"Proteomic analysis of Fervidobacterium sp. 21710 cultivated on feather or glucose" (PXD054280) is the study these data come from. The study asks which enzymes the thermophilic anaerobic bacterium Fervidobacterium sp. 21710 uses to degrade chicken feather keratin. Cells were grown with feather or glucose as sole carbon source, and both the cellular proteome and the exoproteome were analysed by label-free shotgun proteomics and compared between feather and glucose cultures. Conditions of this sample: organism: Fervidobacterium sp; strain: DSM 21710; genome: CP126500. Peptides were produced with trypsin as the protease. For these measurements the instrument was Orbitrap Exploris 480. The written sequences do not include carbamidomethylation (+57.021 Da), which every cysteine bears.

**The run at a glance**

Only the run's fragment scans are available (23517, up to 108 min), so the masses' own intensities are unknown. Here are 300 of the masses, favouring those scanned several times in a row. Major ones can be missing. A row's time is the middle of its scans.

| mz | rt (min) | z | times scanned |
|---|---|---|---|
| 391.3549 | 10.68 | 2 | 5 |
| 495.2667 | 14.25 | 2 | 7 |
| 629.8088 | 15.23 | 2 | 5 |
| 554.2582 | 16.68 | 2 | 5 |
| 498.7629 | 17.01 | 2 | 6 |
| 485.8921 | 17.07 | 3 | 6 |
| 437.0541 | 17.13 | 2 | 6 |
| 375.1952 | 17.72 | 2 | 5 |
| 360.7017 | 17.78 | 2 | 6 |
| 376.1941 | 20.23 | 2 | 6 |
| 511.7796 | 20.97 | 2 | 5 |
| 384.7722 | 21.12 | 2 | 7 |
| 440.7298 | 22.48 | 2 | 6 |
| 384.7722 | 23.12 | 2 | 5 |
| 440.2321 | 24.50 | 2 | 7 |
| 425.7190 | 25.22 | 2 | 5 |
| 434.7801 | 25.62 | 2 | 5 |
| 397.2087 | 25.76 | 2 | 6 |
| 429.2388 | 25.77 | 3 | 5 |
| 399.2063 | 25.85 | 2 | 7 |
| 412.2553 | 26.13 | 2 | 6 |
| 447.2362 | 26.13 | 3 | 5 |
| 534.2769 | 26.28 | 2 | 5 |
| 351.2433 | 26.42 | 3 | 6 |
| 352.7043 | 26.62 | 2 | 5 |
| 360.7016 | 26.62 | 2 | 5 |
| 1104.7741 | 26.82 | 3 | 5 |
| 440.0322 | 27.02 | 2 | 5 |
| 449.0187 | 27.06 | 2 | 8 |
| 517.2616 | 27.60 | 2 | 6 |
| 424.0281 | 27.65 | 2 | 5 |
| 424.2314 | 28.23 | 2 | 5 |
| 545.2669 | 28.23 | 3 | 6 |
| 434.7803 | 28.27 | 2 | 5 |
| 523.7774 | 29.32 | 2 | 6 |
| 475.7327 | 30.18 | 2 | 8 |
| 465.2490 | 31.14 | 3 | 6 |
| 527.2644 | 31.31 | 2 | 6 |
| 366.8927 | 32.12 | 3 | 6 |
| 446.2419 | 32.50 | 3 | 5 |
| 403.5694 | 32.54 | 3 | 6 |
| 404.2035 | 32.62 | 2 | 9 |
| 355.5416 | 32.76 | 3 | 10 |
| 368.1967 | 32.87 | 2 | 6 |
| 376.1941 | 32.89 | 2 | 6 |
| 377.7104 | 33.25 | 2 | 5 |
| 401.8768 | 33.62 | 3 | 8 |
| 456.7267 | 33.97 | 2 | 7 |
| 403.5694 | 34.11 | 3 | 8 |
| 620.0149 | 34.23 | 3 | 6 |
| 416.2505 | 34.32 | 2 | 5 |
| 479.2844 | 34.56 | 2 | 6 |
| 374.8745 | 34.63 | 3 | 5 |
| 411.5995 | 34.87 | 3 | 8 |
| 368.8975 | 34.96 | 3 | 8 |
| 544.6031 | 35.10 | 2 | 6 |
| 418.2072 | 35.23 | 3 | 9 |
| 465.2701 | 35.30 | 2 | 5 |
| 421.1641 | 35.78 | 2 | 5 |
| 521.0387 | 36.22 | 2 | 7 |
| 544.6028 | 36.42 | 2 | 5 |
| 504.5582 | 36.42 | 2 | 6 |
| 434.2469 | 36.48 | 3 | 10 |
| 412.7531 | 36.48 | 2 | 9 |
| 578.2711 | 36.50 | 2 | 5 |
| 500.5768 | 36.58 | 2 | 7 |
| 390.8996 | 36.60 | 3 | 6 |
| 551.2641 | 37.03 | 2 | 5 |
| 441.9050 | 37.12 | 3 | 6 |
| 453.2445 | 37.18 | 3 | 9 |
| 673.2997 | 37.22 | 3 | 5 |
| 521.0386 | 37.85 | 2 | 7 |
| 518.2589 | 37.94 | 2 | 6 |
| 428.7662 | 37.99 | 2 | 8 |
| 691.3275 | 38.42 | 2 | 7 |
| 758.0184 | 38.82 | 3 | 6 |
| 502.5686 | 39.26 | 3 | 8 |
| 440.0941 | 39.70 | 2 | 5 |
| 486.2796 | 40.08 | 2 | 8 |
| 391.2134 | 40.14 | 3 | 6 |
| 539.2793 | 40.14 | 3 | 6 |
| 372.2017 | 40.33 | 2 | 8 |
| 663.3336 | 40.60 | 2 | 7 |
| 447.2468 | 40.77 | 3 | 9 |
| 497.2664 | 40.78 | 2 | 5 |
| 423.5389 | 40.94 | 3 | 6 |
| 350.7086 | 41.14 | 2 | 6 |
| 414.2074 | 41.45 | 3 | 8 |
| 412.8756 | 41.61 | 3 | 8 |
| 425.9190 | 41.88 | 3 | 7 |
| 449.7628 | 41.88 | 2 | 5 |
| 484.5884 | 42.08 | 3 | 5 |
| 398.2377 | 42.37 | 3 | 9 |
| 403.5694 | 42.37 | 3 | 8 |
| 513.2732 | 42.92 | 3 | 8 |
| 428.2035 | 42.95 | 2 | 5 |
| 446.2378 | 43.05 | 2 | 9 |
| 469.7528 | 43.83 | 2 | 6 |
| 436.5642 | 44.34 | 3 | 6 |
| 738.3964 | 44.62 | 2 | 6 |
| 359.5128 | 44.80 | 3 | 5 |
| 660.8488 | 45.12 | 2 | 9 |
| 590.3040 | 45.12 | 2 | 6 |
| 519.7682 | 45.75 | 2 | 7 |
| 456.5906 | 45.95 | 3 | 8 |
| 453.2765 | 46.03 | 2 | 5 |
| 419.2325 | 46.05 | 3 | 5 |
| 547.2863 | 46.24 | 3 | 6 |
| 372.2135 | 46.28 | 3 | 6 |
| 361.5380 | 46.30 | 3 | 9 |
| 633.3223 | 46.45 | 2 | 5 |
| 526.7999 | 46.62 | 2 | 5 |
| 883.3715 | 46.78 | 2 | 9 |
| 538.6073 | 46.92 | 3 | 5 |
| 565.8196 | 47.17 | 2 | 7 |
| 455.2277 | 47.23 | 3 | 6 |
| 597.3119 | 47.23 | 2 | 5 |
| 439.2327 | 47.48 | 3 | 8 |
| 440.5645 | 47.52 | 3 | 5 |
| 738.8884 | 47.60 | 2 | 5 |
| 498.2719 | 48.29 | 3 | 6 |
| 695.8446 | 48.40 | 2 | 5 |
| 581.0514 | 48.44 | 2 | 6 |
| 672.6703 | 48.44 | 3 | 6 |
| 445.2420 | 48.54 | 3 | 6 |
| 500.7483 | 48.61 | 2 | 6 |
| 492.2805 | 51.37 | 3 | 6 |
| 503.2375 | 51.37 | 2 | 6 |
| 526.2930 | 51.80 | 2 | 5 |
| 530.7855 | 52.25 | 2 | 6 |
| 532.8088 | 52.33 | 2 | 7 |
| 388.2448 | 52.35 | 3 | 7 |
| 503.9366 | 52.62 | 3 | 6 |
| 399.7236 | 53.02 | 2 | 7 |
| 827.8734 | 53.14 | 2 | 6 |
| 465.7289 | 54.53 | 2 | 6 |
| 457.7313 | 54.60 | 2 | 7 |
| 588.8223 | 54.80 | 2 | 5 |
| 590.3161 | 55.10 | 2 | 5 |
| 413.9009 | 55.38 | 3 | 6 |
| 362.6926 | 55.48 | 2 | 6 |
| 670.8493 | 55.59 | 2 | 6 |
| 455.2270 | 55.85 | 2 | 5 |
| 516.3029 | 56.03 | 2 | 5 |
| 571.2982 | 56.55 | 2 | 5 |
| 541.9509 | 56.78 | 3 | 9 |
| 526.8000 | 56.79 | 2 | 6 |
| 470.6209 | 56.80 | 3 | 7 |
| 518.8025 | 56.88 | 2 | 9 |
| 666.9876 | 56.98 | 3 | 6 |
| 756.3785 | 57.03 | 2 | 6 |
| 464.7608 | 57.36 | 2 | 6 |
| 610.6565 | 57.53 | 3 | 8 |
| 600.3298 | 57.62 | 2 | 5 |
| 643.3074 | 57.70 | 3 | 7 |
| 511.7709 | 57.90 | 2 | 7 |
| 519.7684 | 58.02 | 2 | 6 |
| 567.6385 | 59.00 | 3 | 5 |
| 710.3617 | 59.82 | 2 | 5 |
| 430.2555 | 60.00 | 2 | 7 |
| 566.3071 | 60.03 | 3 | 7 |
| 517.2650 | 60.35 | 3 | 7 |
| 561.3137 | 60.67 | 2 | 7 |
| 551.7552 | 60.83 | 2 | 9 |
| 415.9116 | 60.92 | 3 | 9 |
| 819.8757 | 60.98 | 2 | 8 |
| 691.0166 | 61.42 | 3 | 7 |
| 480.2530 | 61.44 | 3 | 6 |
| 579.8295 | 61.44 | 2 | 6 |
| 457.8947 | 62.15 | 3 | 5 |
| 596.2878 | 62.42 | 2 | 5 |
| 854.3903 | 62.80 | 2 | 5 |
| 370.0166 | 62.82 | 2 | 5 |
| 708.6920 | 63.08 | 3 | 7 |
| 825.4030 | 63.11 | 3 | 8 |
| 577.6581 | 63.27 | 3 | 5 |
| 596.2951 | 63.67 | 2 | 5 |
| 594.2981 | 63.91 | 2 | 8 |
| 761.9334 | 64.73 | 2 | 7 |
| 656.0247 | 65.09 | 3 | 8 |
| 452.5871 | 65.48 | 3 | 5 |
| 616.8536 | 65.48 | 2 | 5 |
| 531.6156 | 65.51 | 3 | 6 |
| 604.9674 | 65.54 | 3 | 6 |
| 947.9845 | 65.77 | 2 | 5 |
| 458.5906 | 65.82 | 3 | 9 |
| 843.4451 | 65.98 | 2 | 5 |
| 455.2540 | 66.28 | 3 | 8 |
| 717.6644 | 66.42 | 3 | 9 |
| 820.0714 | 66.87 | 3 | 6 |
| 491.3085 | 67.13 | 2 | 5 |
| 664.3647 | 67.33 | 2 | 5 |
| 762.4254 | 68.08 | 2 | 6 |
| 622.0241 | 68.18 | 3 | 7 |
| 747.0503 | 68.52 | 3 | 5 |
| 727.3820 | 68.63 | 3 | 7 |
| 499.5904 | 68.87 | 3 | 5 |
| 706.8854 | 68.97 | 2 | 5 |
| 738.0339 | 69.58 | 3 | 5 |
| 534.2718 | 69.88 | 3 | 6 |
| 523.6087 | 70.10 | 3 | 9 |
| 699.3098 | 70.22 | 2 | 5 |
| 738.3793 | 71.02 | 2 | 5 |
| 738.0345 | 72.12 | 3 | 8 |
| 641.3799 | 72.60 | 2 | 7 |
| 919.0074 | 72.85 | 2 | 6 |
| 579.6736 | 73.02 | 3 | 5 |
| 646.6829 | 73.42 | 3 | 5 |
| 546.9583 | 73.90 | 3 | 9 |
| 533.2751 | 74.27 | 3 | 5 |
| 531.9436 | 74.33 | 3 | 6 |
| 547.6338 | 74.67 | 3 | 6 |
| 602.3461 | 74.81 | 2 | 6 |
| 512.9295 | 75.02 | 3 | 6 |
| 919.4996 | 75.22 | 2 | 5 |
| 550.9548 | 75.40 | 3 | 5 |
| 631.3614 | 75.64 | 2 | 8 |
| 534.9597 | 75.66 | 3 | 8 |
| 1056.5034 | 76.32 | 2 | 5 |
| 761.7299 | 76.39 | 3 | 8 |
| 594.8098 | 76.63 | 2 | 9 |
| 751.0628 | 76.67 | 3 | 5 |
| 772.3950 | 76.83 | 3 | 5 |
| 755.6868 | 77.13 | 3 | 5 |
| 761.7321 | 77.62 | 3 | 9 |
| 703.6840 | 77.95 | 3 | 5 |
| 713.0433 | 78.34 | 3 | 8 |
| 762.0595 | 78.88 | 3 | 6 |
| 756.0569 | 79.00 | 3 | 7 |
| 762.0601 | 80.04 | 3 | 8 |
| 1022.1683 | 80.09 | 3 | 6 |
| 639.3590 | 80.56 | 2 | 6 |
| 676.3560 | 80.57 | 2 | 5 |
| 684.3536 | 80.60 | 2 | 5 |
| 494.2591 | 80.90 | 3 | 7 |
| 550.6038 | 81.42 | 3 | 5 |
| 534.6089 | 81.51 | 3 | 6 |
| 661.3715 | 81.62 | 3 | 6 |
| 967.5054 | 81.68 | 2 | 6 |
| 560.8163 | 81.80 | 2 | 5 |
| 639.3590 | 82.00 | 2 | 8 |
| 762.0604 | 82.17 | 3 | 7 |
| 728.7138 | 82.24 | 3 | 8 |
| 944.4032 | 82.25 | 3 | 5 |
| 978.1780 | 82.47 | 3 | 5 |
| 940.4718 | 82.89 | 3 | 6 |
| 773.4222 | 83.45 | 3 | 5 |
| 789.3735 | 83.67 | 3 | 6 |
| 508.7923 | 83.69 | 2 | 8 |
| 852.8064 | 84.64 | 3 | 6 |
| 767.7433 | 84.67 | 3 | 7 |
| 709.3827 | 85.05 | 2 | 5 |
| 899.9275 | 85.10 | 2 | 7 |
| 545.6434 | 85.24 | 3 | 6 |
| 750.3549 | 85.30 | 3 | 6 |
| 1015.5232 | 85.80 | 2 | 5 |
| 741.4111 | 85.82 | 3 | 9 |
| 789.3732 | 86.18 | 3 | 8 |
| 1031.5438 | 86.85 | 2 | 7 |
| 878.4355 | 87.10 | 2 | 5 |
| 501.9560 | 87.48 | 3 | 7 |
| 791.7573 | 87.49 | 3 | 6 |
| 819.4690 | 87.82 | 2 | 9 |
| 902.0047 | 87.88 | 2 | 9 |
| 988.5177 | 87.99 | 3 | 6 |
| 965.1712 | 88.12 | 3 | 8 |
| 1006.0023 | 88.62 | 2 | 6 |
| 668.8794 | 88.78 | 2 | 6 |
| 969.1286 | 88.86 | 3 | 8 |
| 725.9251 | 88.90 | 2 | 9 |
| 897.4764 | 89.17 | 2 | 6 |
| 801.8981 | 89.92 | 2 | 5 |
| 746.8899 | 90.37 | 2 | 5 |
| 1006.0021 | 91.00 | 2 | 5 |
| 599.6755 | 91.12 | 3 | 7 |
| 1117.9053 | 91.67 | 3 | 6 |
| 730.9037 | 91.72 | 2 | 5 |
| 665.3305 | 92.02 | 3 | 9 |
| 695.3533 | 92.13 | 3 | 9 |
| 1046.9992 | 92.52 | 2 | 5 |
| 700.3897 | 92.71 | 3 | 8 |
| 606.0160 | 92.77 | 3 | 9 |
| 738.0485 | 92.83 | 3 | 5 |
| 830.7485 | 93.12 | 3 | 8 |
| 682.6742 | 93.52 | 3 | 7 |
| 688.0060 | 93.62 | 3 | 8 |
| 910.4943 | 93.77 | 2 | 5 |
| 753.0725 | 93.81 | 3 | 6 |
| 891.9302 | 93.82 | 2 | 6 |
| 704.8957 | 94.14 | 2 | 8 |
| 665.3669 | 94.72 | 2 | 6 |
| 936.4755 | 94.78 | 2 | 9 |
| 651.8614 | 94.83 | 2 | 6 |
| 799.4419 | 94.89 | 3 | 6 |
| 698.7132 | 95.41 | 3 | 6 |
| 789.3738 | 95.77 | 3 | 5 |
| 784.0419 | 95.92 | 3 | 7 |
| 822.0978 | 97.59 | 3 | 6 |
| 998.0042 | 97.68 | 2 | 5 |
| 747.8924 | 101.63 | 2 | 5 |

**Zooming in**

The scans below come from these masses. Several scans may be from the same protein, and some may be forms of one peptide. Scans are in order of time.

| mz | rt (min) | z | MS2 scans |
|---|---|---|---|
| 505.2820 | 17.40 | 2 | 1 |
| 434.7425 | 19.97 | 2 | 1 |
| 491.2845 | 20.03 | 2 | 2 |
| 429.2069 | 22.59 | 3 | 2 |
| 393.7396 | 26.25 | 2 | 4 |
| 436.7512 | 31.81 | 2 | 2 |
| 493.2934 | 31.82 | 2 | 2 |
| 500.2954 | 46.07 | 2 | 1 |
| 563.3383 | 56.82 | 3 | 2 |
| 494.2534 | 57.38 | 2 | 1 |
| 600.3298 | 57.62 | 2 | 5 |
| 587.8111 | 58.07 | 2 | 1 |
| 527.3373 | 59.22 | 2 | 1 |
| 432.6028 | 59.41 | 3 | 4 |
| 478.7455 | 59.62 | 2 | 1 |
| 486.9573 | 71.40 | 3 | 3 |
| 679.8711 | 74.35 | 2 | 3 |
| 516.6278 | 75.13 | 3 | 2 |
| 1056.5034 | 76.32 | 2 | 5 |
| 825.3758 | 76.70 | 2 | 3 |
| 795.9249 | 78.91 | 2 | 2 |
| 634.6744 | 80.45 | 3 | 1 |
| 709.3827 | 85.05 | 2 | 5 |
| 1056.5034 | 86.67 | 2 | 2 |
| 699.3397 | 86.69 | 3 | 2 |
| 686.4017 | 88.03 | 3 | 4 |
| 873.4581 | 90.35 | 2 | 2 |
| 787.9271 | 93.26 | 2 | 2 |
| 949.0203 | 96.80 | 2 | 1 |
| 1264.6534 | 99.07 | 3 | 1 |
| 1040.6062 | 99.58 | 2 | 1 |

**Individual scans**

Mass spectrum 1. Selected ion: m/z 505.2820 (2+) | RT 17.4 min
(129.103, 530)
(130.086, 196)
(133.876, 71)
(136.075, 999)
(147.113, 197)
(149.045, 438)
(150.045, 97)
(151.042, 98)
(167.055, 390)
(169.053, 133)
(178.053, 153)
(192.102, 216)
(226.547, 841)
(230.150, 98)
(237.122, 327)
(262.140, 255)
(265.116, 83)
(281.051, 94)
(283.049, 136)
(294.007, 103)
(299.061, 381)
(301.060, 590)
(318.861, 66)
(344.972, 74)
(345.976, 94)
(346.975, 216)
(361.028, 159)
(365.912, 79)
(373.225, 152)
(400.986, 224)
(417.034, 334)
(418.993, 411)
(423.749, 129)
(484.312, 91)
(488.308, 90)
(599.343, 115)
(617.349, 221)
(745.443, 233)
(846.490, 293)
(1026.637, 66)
Suggested sequence: YTKEIIDK
Probability: 0.99
Peak identities:
- 147.113: y1
- 262.140: y2
- 488.308: y4
- 617.349: y5
- 745.443: y6
- 373.225: y6^2
- 846.490: y7
- 423.749: y7^2
- 265.116: b2
- 129.103: y1-H2O
- 130.086: y1-NH3
- 599.343: y5-H2O
- 237.122: a2
- 484.312: internal-KEII
- 136.075: Imm-Y

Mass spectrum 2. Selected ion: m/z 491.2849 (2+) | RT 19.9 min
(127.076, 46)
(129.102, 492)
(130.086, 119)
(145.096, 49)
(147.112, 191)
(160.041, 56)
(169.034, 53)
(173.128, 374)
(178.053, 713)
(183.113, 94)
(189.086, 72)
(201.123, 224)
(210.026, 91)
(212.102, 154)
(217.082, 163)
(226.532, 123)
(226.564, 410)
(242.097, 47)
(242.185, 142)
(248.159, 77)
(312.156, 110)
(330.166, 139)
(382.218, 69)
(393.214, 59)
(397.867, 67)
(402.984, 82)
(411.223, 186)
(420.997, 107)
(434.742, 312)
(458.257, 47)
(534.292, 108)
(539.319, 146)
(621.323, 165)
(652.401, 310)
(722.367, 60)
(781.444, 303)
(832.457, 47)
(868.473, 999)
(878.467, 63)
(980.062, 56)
Suggested sequence: ISELKYTK
Probability: 0.99
Peak identities:
- 147.112: y1
- 248.159: y2
- 411.223: y3
- 539.319: y4
- 652.401: y5
- 781.444: y6
- 868.473: y7
- 434.742: y7^2
- 201.123: b2
- 330.166: b3
- 129.102: y1-H2O
- 130.086: y1-NH3
- 393.214: y3-H2O
- 382.218: y6-H2O^2
- 183.113: b2-H2O
- 312.156: b3-H2O
- 173.128: a2
- 189.086: internal-SE-CO
- 217.082: internal-SE
- 242.185: internal-LK
- 458.257: internal-SELK
- 534.292: internal-ELKY

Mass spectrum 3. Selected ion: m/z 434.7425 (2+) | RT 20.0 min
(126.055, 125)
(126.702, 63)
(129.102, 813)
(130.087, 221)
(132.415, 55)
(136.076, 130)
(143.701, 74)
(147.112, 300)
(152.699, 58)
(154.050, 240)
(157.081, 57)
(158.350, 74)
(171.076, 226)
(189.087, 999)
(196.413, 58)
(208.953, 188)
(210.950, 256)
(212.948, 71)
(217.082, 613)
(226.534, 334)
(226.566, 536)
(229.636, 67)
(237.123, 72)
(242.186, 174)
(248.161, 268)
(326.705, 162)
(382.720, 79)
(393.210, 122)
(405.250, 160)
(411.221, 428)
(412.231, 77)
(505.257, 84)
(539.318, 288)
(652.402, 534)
Relative to scan 2, the neutral mass is about 113.08 Da lighter. Recurring here: that scan's y1, y2, y3, y4 and y5. Shifted by that mass: that scan's b3 to 217.082 (b2 here).
Suggested sequence: SELKYTK
Probability: 0.99
Peak identities:
- 147.112: y1
- 248.161: y2
- 411.221: y3
- 539.318: y4
- 652.402: y5
- 326.705: y5^2
- 217.082: b2
- 229.636: b4^2
- 129.102: y1-H2O
- 130.087: y1-NH3
- 393.210: y3-H2O
- 189.087: a2
- 242.186: internal-LK
- 405.250: internal-LKY
- 136.076: Imm-Y

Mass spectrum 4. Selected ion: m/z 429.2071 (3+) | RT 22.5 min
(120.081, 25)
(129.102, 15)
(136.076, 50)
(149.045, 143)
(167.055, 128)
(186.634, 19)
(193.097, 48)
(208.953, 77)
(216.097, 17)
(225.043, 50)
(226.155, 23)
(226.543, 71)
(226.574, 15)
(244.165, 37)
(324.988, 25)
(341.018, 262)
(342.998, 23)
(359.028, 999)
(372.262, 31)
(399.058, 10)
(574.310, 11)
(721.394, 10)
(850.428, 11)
Suggested sequence: GYTNEFSDPKK
Probability: 0.90
Peak identities:
- 372.262: y3
- 186.634: y3^2
- 574.310: y5
- 721.394: y6
- 850.428: y7
- 129.102: y1-H2O
- 193.097: a2
- 120.081: Imm-F
- 136.076: Imm-Y

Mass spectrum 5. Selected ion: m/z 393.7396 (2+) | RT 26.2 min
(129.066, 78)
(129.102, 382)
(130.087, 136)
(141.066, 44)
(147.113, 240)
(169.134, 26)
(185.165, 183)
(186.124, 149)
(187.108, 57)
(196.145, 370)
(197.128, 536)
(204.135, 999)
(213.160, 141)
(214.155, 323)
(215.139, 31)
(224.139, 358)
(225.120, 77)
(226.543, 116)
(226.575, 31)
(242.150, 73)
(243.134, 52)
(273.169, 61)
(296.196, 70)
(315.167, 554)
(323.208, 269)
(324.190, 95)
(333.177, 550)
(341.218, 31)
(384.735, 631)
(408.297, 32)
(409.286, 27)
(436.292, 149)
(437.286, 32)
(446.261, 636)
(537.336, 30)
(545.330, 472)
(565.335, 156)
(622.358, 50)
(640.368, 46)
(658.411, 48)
Suggested sequence: QLVIEGK
Probability: 0.99
Peak identities:
- 147.113: y1
- 204.135: y2
- 333.177: y3
- 446.261: y4
- 545.330: y5
- 273.169: y5^2
- 658.411: y6
- 242.150: b2
- 341.218: b3
- 640.368: b6
- 129.102: y1-H2O
- 130.087: y1-NH3
- 186.124: y2-H2O
- 187.108: y2-NH3
- 315.167: y3-H2O
- 224.139: b2-H2O
- 225.120: b2-NH3
- 323.208: b3-H2O
- 324.190: b3-NH3
- 436.292: b4-H2O
- 565.335: b5-H2O
- 622.358: b6-H2O
- 214.155: a2
- 384.735: p-H2O^2
- 185.165: internal-LV-CO
- 213.160: internal-LV
- 215.139: internal-IE-CO
- 243.134: internal-IE

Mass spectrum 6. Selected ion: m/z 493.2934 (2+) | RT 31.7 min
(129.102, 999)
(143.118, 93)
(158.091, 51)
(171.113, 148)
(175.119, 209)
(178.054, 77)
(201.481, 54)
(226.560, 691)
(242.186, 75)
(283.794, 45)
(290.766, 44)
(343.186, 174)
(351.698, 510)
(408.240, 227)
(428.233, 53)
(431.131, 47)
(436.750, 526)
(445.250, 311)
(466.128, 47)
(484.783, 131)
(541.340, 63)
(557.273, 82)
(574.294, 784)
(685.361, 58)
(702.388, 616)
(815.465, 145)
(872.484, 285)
Suggested sequence: LGLKENGVR
Probability: 0.99
Peak identities:
- 175.119: y1
- 445.250: y4
- 574.294: y5
- 702.388: y6
- 351.698: y6^2
- 815.465: y7
- 408.240: y7^2
- 436.750: y8^2
- 171.113: b2
- 158.091: y1-NH3
- 557.273: y5-NH3
- 685.361: y6-NH3
- 343.186: y6-NH3^2
- 143.118: a2
- 484.783: p-NH3^2
- 242.186: internal-LK

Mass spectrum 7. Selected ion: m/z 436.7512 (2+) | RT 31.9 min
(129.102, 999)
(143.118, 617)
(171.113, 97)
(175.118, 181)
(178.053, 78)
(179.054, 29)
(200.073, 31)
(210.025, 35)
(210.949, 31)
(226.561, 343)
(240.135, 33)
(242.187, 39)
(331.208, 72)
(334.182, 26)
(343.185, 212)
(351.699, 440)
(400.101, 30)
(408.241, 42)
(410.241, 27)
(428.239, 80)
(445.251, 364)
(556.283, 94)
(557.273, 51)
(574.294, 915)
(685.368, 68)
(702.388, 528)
Relative to scan 6, this peptide measures about 113.08 Da lighter. Recurring here: scan 6's y1, y4, y5, y6, y6^2 and y7^2.
Suggested sequence: GLKENGVR
Probability: 0.99
Peak identities:
- 175.118: y1
- 331.208: y3
- 445.251: y4
- 574.294: y5
- 702.388: y6
- 351.699: y6^2
- 408.241: y7^2
- 171.113: b2
- 556.283: y5-H2O
- 685.368: y6-NH3
- 343.185: y6-NH3^2
- 410.241: b4-H2O
- 143.118: a2
- 428.239: p-NH3^2
- 242.187: internal-LK

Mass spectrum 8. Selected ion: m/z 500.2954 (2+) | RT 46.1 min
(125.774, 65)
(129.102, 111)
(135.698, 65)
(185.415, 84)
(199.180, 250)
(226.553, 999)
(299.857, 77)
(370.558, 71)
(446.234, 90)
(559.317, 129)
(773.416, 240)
Suggested sequence: IIDVLANNK
Probability: 0.90
Peak identities:
- 446.234: y4
- 559.317: y5
- 773.416: y7
- 129.102: y1-H2O
- 199.180: a2

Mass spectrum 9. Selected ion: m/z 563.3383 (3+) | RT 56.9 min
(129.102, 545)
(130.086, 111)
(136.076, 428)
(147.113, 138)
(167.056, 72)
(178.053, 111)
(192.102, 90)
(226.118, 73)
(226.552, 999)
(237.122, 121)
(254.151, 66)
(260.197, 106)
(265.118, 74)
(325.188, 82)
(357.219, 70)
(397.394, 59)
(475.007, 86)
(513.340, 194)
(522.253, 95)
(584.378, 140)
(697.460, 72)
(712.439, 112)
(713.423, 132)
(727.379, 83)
Relative to scan 1, the neutral mass is about 678.44 Da heavier. Shared peaks include scan 1's b2 and y1. Moved by the same mass, divided by the ion's charge: that scan's y6^2 to 712.439 (y13^2 here).
Suggested sequence: YTKEIIDKLAPGVLK
Probability: 0.99
Peak identities:
- 147.113: y1
- 260.197: y2
- 513.340: y5
- 584.378: y6
- 697.460: y7
- 712.439: y13^2
- 265.118: b2
- 522.253: b4
- 129.102: y1-H2O
- 130.086: y1-NH3
- 237.122: a2
- 226.118: internal-APG
- 254.151: internal-PGV
- 325.188: internal-APGV
- 136.076: Imm-Y

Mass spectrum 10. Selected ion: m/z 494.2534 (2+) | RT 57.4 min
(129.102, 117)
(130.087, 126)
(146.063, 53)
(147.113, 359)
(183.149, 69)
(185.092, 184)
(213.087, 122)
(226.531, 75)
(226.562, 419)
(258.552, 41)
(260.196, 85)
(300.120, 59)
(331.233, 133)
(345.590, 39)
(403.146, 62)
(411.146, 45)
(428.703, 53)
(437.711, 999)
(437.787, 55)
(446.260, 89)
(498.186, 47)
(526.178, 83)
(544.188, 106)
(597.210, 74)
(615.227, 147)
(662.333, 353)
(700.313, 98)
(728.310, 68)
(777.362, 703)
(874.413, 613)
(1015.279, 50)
Suggested sequence: IPDSEDALK
Probability: 0.99
Peak identities:
- 147.113: y1
- 260.196: y2
- 331.233: y3
- 446.260: y4
- 662.333: y6
- 777.362: y7
- 874.413: y8
- 437.711: y8^2
- 728.310: b7
- 129.102: y1-H2O
- 130.087: y1-NH3
- 428.703: y8-H2O^2
- 183.149: a2
- 700.313: a7
- 185.092: internal-PD-CO
- 213.087: internal-PD
- 300.120: internal-PDS
- 403.146: internal-SEDA
- 544.188: internal-PDSED
- 615.227: internal-PDSEDA

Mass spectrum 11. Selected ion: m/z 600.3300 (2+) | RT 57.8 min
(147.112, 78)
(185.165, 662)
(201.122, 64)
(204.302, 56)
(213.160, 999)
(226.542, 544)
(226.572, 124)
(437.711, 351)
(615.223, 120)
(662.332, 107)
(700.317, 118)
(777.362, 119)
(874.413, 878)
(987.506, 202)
Compared with scan 10, this peptide measures about 212.15 Da heavier. Recurring here: scan 10's y1, y6, y7, y8 and y8^2.
Suggested sequence: IVIPDSEDALK
Probability: 0.99
Peak identities:
- 147.112: y1
- 662.332: y6
- 777.362: y7
- 874.413: y8
- 437.711: y8^2
- 987.506: y9
- 213.160: b2
- 185.165: a2
- 615.223: internal-PDSEDA

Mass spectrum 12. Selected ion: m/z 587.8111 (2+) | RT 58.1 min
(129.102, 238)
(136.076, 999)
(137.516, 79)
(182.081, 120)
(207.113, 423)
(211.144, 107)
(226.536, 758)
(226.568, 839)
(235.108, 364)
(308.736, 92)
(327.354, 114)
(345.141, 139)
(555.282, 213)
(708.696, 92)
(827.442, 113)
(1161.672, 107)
Suggested sequence: YALSGKPLYY
Probability: 0.99
Peak identities:
- 182.081: y1
- 345.141: y2
- 555.282: y4
- 827.442: y7
- 235.108: b2
- 207.113: a2
- 211.144: internal-PL
- 136.076: Imm-Y

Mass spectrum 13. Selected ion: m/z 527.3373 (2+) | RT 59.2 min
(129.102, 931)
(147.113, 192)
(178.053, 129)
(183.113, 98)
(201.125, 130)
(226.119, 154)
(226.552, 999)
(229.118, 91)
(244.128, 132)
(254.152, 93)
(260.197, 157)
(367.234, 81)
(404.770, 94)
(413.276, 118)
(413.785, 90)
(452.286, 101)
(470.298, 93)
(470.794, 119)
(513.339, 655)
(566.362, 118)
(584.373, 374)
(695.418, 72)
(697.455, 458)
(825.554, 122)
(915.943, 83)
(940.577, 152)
Against scan 9, this peptide measures about 634.33 Da lighter. Shared peaks include that scan's y1, y2, y5, y6 and y7.
Suggested sequence: IDKLAPGVLK
Probability: 0.99
Peak identities:
- 147.113: y1
- 260.197: y2
- 513.339: y5
- 584.373: y6
- 697.455: y7
- 825.554: y8
- 413.276: y8^2
- 940.577: y9
- 470.794: y9^2
- 229.118: b2
- 470.298: b4
- 695.418: b7
- 129.102: y1-H2O
- 404.770: y8-NH3^2
- 452.286: b4-H2O
- 201.125: a2
- 226.119: internal-APG
- 244.128: internal-DK
- 254.152: internal-PGV
- 367.234: internal-PGVL

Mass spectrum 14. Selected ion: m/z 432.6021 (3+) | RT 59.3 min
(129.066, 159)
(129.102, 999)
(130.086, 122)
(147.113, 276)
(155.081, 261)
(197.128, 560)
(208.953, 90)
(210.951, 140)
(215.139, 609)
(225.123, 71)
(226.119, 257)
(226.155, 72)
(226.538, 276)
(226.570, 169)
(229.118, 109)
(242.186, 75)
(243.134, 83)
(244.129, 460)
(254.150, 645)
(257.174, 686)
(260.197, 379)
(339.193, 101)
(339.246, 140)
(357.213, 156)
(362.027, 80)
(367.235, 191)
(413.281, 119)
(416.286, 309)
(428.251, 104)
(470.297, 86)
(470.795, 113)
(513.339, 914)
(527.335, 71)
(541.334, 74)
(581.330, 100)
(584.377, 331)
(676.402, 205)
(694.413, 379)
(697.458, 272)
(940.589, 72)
Against scan 13, the neutral mass is about 242.12 Da heavier. Shared peaks include that scan's y1, y2, y5, y6, y7, y8^2, y9 and y9^2.
Suggested sequence: EIIDKLAPGVLK
Probability: 0.99
Peak identities:
- 147.113: y1
- 260.197: y2
- 416.286: y4
- 513.339: y5
- 257.174: y5^2
- 584.377: y6
- 697.458: y7
- 413.281: y8^2
- 940.589: y9
- 470.795: y9^2
- 527.335: y10^2
- 243.134: b2
- 129.102: y1-H2O
- 130.086: y1-NH3
- 242.186: y2-H2O
- 225.123: b2-H2O
- 581.330: b5-H2O
- 694.413: b6-H2O
- 215.139: a2
- 155.081: internal-PG
- 226.119: internal-APG
- 229.118: internal-ID
- 244.129: internal-DK
- 254.150: internal-PGV
- 357.213: internal-IDK
- 367.235: internal-PGVL
- 428.251: internal-DKLA
- 470.297: internal-IIDK

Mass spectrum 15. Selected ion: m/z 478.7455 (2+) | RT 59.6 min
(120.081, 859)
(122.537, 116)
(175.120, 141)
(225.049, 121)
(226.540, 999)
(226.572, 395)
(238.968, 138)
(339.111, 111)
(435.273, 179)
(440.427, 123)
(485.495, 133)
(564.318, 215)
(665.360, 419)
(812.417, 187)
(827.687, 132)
Suggested sequence: GSFTEFIR
Probability: 0.99
Peak identities:
- 175.120: y1
- 435.273: y3
- 564.318: y4
- 665.360: y5
- 812.417: y6
- 120.081: Imm-F

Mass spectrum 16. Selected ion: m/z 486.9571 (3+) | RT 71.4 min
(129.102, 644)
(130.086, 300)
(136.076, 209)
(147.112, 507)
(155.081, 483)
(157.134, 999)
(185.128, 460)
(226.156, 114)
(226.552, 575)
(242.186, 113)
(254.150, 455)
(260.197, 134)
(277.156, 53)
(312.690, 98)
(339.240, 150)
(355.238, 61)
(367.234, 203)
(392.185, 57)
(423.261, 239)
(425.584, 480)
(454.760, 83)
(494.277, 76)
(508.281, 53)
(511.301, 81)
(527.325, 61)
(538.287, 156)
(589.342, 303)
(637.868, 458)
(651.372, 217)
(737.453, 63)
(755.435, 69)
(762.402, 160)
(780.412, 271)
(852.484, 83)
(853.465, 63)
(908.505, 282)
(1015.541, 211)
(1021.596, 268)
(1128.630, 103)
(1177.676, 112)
Suggested sequence: LAPGVLKELDYLK
Probability: 0.99
Peak identities:
- 147.112: y1
- 260.197: y2
- 423.261: y3
- 538.287: y4
- 651.372: y5
- 780.412: y6
- 908.505: y7
- 454.760: y7^2
- 1021.596: y8
- 511.301: y8^2
- 1177.676: y10
- 589.342: y10^2
- 637.868: y11^2
- 425.584: y11^3
- 185.128: b2
- 129.102: y1-H2O
- 130.086: y1-NH3
- 242.186: y2-H2O
- 762.402: y6-H2O
- 157.134: a2
- 155.081: internal-PG
- 254.150: internal-PGV
- 277.156: internal-YL
- 367.234: internal-PGVL
- 136.076: Imm-Y

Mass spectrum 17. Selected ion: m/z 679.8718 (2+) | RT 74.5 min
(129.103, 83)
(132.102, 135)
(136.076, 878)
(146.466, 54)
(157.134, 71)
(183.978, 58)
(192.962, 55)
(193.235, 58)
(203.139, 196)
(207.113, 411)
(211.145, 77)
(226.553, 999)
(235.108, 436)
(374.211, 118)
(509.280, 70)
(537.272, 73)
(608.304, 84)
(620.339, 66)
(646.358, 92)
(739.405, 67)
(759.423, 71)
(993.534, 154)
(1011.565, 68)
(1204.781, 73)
Compared with scan 12, this peptide measures about 184.12 Da heavier. Shared peaks include that scan's b2. Shifted by that mass: that scan's y4 to 739.405 (y6 here), y7 to 1011.565 (y9 here).
Suggested sequence: YALSGKPLYYAI
Probability: 0.99
Peak identities:
- 132.102: y1
- 203.139: y2
- 739.405: y6
- 1011.565: y9
- 235.108: b2
- 620.339: b6
- 993.534: b9
- 207.113: a2
- 211.145: internal-PL
- 374.211: internal-PLY
- 537.272: internal-PLYY
- 608.304: internal-PLYYA
- 136.076: Imm-Y

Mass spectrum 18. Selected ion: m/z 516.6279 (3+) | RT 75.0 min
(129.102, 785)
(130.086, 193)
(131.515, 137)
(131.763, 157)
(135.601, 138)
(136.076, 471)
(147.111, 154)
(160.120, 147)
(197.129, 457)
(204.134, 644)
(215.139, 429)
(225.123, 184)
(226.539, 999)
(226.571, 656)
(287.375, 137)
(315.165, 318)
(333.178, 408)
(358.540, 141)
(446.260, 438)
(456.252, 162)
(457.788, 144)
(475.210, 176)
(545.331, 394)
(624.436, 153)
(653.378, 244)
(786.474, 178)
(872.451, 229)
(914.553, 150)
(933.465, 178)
Against scan 5, this peptide measures about 761.40 Da heavier. Recurring here: scan 5's y1, y2, y3, y4 and y5.
Suggested sequence: ELDYLKQLVIEGK
Probability: 0.99
Peak identities:
- 147.111: y1
- 204.134: y2
- 333.178: y3
- 446.260: y4
- 545.331: y5
- 786.474: y7
- 457.788: y8^2
- 653.378: y11^2
- 129.102: y1-H2O
- 130.086: y1-NH3
- 315.165: y3-H2O
- 225.123: b2-H2O
- 872.451: b7-H2O
- 215.139: a2
- 136.076: Imm-Y

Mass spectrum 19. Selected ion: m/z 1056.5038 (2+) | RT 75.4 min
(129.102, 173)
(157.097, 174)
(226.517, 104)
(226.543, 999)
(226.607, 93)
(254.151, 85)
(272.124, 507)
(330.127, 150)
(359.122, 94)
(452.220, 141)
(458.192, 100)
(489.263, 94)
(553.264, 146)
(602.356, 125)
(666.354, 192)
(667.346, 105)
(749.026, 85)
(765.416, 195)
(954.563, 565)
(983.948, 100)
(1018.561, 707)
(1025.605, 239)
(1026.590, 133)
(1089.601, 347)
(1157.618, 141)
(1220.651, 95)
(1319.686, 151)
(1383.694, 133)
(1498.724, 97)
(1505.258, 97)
Suggested sequence: GVDVDQDYMAPGVVLTSAM(ox)K
Probability: 0.99
Peak identities:
- 452.220: y4
- 553.264: y5
- 666.354: y6
- 765.416: y7
- 1018.561: y10
- 1089.601: y11
- 1220.651: y12
- 1383.694: y13
- 1498.724: y14
- 157.097: b2
- 272.124: b3
- 489.263: y5-CH4SO
- 954.563: y10-CH4SO
- 1025.605: y11-CH4SO
- 129.102: a2
- 254.151: internal-PGV
- 330.127: internal-DVD
- 359.122: internal-DQD

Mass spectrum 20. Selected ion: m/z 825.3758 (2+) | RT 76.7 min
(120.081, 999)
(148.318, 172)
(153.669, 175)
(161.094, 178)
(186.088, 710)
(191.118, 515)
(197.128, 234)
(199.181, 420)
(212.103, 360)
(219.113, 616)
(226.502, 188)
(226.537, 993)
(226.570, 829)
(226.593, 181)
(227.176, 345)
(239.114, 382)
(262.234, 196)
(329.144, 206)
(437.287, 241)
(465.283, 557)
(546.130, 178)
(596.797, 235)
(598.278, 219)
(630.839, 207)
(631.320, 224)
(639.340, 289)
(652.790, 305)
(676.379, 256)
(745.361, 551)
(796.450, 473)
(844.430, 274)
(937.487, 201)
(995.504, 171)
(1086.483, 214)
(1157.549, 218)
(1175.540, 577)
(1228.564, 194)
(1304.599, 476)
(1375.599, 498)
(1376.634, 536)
Suggested sequence: not identified

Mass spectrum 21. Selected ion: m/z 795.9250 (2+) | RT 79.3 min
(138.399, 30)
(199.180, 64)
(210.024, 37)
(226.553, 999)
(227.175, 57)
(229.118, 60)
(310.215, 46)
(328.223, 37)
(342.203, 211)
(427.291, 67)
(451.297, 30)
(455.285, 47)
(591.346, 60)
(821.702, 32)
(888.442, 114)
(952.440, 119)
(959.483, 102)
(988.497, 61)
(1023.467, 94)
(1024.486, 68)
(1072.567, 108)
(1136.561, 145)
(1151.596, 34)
Suggested sequence: IDLIIAGM(ox)TITEER
Probability: 0.90
Peak identities:
- 952.440: y8
- 1023.467: y9
- 1136.561: y10
- 229.118: b2
- 342.203: b3
- 455.285: b4
- 888.442: y8-CH4SO
- 959.483: y9-CH4SO
- 1072.567: y10-CH4SO
- 427.291: a4

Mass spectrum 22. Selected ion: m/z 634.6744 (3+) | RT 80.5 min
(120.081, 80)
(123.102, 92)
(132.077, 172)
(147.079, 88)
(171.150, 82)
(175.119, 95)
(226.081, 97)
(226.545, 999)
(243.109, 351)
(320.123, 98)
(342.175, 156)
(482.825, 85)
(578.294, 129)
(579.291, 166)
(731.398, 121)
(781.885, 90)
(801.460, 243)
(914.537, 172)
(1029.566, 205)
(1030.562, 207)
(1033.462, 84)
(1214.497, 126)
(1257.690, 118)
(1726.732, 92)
Suggested sequence: NQVVGFDIDIANELAKR
Probability: 0.99
Peak identities:
- 175.119: y1
- 801.460: y7
- 914.537: y8
- 1029.566: y9
- 1257.690: y11
- 731.398: y13^2
- 243.109: b2
- 342.175: b3
- 226.081: b2-NH3
- 320.123: internal-GFD
- 120.081: Imm-F
- 1030.562: y9+i

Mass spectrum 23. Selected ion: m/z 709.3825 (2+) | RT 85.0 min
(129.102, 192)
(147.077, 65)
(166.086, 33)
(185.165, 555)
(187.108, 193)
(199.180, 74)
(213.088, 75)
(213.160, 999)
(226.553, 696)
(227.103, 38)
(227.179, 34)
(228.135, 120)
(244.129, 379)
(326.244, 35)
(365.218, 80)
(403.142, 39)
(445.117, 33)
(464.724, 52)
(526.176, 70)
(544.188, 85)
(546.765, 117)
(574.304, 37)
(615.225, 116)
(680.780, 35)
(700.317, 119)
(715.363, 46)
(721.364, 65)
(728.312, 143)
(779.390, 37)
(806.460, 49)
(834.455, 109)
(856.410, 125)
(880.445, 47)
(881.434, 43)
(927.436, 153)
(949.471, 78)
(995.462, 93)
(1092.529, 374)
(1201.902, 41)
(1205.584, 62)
Relative to scan 11, the neutral mass is about 218.11 Da heavier. Shared peaks include that scan's b2. Shifted by that mass, divided by the ion's charge: that scan's y1 to 365.218 (y3 here), y6 to 880.445 (y8 here), y7 to 995.462 (y9 here), y8 to 1092.529 (y10 here), y8^2 to 546.765 (y10^2 here).
Suggested sequence: IVIPDSEDALKAF
Probability: 0.99
Peak identities:
- 166.086: y1
- 365.218: y3
- 880.445: y8
- 995.462: y9
- 1092.529: y10
- 546.765: y10^2
- 1205.584: y11
- 213.160: b2
- 326.244: b3
- 185.165: a2
- 213.088: internal-PD
- 544.188: internal-PDSED
- 615.225: internal-PDSEDA

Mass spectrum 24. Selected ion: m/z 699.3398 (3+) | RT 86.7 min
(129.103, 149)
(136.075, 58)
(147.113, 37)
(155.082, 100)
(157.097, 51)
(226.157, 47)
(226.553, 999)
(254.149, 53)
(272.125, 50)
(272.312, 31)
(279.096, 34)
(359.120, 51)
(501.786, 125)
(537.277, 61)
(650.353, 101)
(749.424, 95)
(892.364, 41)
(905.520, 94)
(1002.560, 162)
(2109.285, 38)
Against scan 19, this peptide measures about 16.00 Da lighter. Shared peaks include scan 19's b2 and b3. Moved by the same mass: that scan's y5 to 537.277, y6 to 650.353, y7 to 749.424, y10 to 1002.560.
Suggested sequence: GVDVDQDYMAPGVVLTSAMK
Probability: 0.90
Peak identities:
- 147.113: y1
- 537.277: y5
- 650.353: y6
- 749.424: y7
- 905.520: y9
- 1002.560: y10
- 501.786: y10^2
- 157.097: b2
- 272.125: b3
- 892.364: b8
- 129.103: a2
- 155.082: internal-PG
- 254.149: internal-PGV
- 279.096: internal-DY
- 359.120: internal-DQD
- 136.075: Imm-Y

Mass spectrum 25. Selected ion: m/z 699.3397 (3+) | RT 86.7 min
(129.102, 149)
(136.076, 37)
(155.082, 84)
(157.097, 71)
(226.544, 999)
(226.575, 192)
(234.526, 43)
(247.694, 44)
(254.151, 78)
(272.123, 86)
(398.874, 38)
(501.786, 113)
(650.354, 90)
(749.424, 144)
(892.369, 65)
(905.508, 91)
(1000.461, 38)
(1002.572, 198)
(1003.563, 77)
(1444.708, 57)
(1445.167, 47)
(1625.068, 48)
The same precursor as scan 24 and at about the same time. The peaks in common include that scan's b2, b3, b8, y6, y7, y9, y10 and y10^2.
Suggested sequence: GVDVDQDYMAPGVVLTSAMK
Probability: 0.90
Peak identities:
- 650.354: y6
- 749.424: y7
- 905.508: y9
- 1002.572: y10
- 501.786: y10^2
- 157.097: b2
- 272.123: b3
- 892.369: b8
- 129.102: a2
- 254.151: internal-PGV
- 136.076: Imm-Y

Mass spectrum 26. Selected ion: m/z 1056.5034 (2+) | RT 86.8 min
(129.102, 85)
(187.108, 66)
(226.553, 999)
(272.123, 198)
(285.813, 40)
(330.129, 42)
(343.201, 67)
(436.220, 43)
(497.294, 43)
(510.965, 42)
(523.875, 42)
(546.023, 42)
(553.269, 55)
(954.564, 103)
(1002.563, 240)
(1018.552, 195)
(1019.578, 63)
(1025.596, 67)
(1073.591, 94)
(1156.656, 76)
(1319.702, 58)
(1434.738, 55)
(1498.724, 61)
Suggested sequence: GVDVDQDYM(ox)APGVVLTSAMK
Probability: 0.85
Peak identities:
- 436.220: y4
- 1002.563: y10
- 1073.591: y11
- 1498.724: y14
- 272.123: b3
- 1319.702: y13-CH4SO
- 129.102: a2
- 330.129: internal-DVD

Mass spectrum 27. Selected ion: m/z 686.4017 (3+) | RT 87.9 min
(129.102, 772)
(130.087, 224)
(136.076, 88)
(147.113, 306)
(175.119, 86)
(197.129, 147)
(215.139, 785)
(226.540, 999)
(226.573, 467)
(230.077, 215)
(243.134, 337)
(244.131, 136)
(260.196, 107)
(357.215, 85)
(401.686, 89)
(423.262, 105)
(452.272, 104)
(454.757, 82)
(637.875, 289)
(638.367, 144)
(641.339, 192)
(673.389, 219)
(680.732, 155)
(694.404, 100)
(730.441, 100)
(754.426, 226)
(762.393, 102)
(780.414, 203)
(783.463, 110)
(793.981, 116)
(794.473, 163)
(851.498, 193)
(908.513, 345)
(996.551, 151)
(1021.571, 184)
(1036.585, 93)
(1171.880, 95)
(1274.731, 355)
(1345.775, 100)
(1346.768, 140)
Relative to scan 16, the neutral mass is about 598.33 Da heavier. The peaks in common include scan 16's y1, y2, y3, y6, y7, y7^2 and y11^2. Moved by the same mass: that scan's b2 to 783.463 (b7 here).
Suggested sequence: EIIDKLAPGVLKELDYLK
Probability: 0.99
Peak identities:
- 147.113: y1
- 260.196: y2
- 423.262: y3
- 780.414: y6
- 908.513: y7
- 454.757: y7^2
- 1274.731: y11
- 637.875: y11^2
- 1345.775: y12
- 673.389: y12^2
- 793.981: y14^2
- 851.498: y15^2
- 243.134: b2
- 783.463: b7
- 129.102: y1-H2O
- 130.087: y1-NH3
- 762.393: y6-H2O
- 694.404: b6-H2O
- 215.139: a2
- 680.732: p-NH3^3
- 244.131: internal-DK
- 357.215: internal-IDK
- 136.076: Imm-Y
- 1346.768: y12+i

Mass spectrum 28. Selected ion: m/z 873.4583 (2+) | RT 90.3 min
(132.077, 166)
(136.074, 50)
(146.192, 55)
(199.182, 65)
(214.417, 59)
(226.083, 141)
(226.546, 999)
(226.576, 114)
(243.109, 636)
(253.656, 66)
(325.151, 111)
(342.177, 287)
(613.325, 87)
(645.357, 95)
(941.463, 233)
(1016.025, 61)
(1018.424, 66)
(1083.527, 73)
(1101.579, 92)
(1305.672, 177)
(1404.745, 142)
Against scan 22, the neutral mass is about 156.10 Da lighter. Recurring here: scan 22's b2 and b3. Moved by the same mass: scan 22's y7 to 645.357 (y6 here).
Suggested sequence: NQVVGFDIDIANELAK
Probability: 0.90
Peak identities:
- 645.357: y6
- 1305.672: y12
- 1404.745: y13
- 243.109: b2
- 342.177: b3
- 226.083: b2-NH3
- 325.151: b3-NH3

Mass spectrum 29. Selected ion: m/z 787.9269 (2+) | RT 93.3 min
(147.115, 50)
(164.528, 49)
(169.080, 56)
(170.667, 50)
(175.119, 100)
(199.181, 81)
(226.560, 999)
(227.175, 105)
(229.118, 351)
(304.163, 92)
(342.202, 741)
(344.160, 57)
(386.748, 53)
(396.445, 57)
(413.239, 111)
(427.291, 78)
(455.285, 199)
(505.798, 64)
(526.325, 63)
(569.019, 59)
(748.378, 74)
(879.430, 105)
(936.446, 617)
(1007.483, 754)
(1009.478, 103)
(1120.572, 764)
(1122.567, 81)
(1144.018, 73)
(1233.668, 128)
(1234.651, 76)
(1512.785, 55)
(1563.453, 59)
Against scan 21, the neutral mass is about 16.00 Da lighter. Recurring here: scan 21's b2, b3 and b4. Shifted by that mass: that scan's y8 to 936.446, y9 to 1007.483, y10 to 1120.572.
Suggested sequence: IDLIIAGMTITEER
Probability: 0.99
Peak identities:
- 175.119: y1
- 304.163: y2
- 748.378: y6
- 879.430: y7
- 936.446: y8
- 1007.483: y9
- 1120.572: y10
- 1233.668: y11
- 229.118: b2
- 342.202: b3
- 455.285: b4
- 427.291: a4
- 199.181: internal-LI-CO
- 227.175: internal-LI

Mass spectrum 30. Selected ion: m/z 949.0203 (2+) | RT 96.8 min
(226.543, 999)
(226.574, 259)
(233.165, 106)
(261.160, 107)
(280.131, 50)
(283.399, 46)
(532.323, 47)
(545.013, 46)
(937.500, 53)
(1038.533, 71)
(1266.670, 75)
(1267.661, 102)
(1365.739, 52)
Suggested sequence: FLISAVIDTGETYGIAVK
Probability: 0.70
Close rivals: FILSAVIDTGETYGIAVK (0.20)
Peak identities (best match):
- 937.500: y9
- 1038.533: y10
- 1266.670: y12
- 1365.739: y13
- 261.160: b2
- 532.323: b5
- 233.165: a2

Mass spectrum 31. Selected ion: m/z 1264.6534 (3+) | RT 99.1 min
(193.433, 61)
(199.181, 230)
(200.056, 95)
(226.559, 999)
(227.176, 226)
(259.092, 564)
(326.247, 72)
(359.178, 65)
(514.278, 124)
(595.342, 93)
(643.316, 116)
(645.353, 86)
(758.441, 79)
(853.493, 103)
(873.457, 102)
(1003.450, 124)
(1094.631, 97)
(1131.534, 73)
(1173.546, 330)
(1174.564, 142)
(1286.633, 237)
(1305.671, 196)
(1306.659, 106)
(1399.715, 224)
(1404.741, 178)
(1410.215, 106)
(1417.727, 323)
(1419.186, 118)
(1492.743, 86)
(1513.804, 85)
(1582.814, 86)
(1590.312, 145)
Compared with scan 28, this peptide measures about 2046.04 Da heavier. The peaks in common include that scan's y6, y12 and y13.
Suggested sequence: LIVGTEPTFPPFEFVDEKNQVVGFDIDIANELAK
Probability: 0.90
Peak identities:
- 645.353: y6
- 758.441: y7
- 873.457: y8
- 1305.671: y12
- 1404.741: y13
- 1417.727: y25^2
- 1590.312: y28^2
- 227.176: b2
- 326.247: b3
- 595.342: b6-H2O
- 199.181: a2

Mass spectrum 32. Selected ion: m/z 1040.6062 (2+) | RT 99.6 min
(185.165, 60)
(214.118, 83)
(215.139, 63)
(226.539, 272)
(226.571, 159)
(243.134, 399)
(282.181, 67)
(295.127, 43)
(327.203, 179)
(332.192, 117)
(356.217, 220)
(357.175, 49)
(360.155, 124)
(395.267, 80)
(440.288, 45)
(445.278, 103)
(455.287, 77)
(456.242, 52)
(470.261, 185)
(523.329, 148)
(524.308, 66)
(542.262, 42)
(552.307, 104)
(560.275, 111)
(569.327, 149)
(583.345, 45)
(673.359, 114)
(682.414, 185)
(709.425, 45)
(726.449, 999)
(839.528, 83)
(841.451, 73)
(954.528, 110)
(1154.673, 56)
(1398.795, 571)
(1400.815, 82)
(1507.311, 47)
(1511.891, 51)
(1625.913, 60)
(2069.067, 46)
Suggested sequence: LEIVNLPFDSLIPALLQGK
Probability: 0.99
Peak identities:
- 332.192: y3
- 445.278: y4
- 726.449: y7
- 839.528: y8
- 1154.673: y11
- 1398.795: y13
- 1511.891: y14
- 1625.913: y15
- 243.134: b2
- 356.217: b3
- 455.287: b4
- 569.327: b5
- 682.414: b6
- 709.425: y7-NH3
- 552.307: b5-NH3
- 215.139: a2
- 214.118: internal-VN
- 282.181: internal-IPA
- 327.203: internal-IVN
- 360.155: internal-PFD
- 395.267: internal-LIPA
- 440.288: internal-IVNL
- 456.242: internal-EIVN
- 673.359: internal-PFDSLI

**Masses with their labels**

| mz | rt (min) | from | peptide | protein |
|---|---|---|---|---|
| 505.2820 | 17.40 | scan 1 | YTKEIIDK | BMP family ABC transporter substrate-binding protein (A0A7C4W4P4) |
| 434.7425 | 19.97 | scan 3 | SELKYTK | BMP family ABC transporter substrate-binding protein (A0A7C4W4P4) |
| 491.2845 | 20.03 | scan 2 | ISELKYTK | BMP family ABC transporter substrate-binding protein (A0A7C4W4P4) |
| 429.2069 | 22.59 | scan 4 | GYTNEFSDPKK | BMP family ABC transporter substrate-binding protein (A0A7C4W4P4) |
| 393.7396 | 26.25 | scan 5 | QLVIEGK | BMP family ABC transporter substrate-binding protein (A0A7C4W4P4) |
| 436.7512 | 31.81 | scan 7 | GLKENGVR | BMP family ABC transporter substrate-binding protein (A0A7C4W4P4) |
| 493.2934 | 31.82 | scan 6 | LGLKENGVR | BMP family ABC transporter substrate-binding protein (A0A7C4W4P4) |
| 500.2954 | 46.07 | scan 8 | IIDVLANNK | CBS domain-containing protein (A0A7V4KE36) |
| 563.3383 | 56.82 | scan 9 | YTKEIIDKLAPGVLK | BMP family ABC transporter substrate-binding protein (A0A7C4W4P4) |
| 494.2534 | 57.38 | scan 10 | IPDSEDALK | BMP family ABC transporter substrate-binding protein (A0A7C4W4P4) |
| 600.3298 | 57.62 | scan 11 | IVIPDSEDALK | BMP family ABC transporter substrate-binding protein (A0A7C4W4P4) |
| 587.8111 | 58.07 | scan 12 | YALSGKPLYY | BMP family ABC transporter substrate-binding protein (A0A7C4W4P4) |
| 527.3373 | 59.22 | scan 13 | IDKLAPGVLK | BMP family ABC transporter substrate-binding protein (A0A7C4W4P4) |
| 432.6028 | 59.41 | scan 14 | EIIDKLAPGVLK | BMP family ABC transporter substrate-binding protein (A0A7C4W4P4) |
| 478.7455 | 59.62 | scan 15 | GSFTEFIR | Capsular biosynthesis protein (A0A172T1I9) |
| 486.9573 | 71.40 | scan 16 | LAPGVLKELDYLK | BMP family ABC transporter substrate-binding protein (A0A7C4W4P4) |
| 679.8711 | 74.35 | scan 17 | YALSGKPLYYAI | BMP family ABC transporter substrate-binding protein (A0A7C4W4P4) |
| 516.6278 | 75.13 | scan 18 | ELDYLKQLVIEGK | BMP family ABC transporter substrate-binding protein (A0A7C4W4P4) |
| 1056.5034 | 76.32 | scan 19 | GVDVDQDYMAPGVVLTSAM(ox)K | BMP family ABC transporter substrate-binding protein (A0A7C4W4P4) |
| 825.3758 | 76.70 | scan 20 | unknown | - |
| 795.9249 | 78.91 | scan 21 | IDLIIAGM(ox)TITEER | Basic amino acid ABC transporter substrate-binding protein (A0A7V4CLT3) |
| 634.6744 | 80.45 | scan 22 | NQVVGFDIDIANELAKR | Basic amino acid ABC transporter substrate-binding protein (A0A7V4CLT3) |
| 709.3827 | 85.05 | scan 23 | IVIPDSEDALKAF | BMP family ABC transporter substrate-binding protein (A0A7C4W4P4) |
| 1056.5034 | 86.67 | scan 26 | GVDVDQDYM(ox)APGVVLTSAMK | BMP family ABC transporter substrate-binding protein (A0A7C4W4P4) |
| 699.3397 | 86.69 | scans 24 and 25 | GVDVDQDYMAPGVVLTSAMK | BMP family ABC transporter substrate-binding protein (A0A7C4W4P4) |
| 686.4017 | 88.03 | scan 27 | EIIDKLAPGVLKELDYLK | BMP family ABC transporter substrate-binding protein (A0A7C4W4P4) |
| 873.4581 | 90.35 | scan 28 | NQVVGFDIDIANELAK | Basic amino acid ABC transporter substrate-binding protein (A0A7V4CLT3) |
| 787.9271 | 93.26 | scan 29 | IDLIIAGMTITEER | Basic amino acid ABC transporter substrate-binding protein (A0A7V4CLT3) |
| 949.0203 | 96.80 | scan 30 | FLISAVIDTGETYGIAVK (I or L uncertain) | a variant or close relative of Basic amino acid ABC transporter substrate-binding protein (A0A7V4CLT3) |
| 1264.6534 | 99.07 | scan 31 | LIVGTEPTFPPFEFVDEKNQVVGFDIDIANELAK | Basic amino acid ABC transporter substrate-binding protein (A0A7V4CLT3) |
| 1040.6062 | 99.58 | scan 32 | LEIVNLPFDSLIPALLQGK | Basic amino acid ABC transporter substrate-binding protein (A0A7V4CLT3) |

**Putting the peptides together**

- Scans 1, 2, 3, 4, 5, 6, 7, 9, 10, 11, 12, 13, 14, 16, 17, 18, 19, 23, 24, 25, 26 and 27: 19 peptides of BMP family ABC transporter substrate-binding protein (ENT72_01185, A0A7C4W4P4, Fervidobacterium pennivorans). These scans cover residues 188-198, 247-278 and 303-357 of its 366 residues.
- Scans 21, 22, 28, 29, 30, 31 and 32: 6 peptides of Basic amino acid ABC transporter substrate-binding protein (ENU12_01530, A0A7V4CLT3, Fervidobacterium pennivorans) or of its close relatives.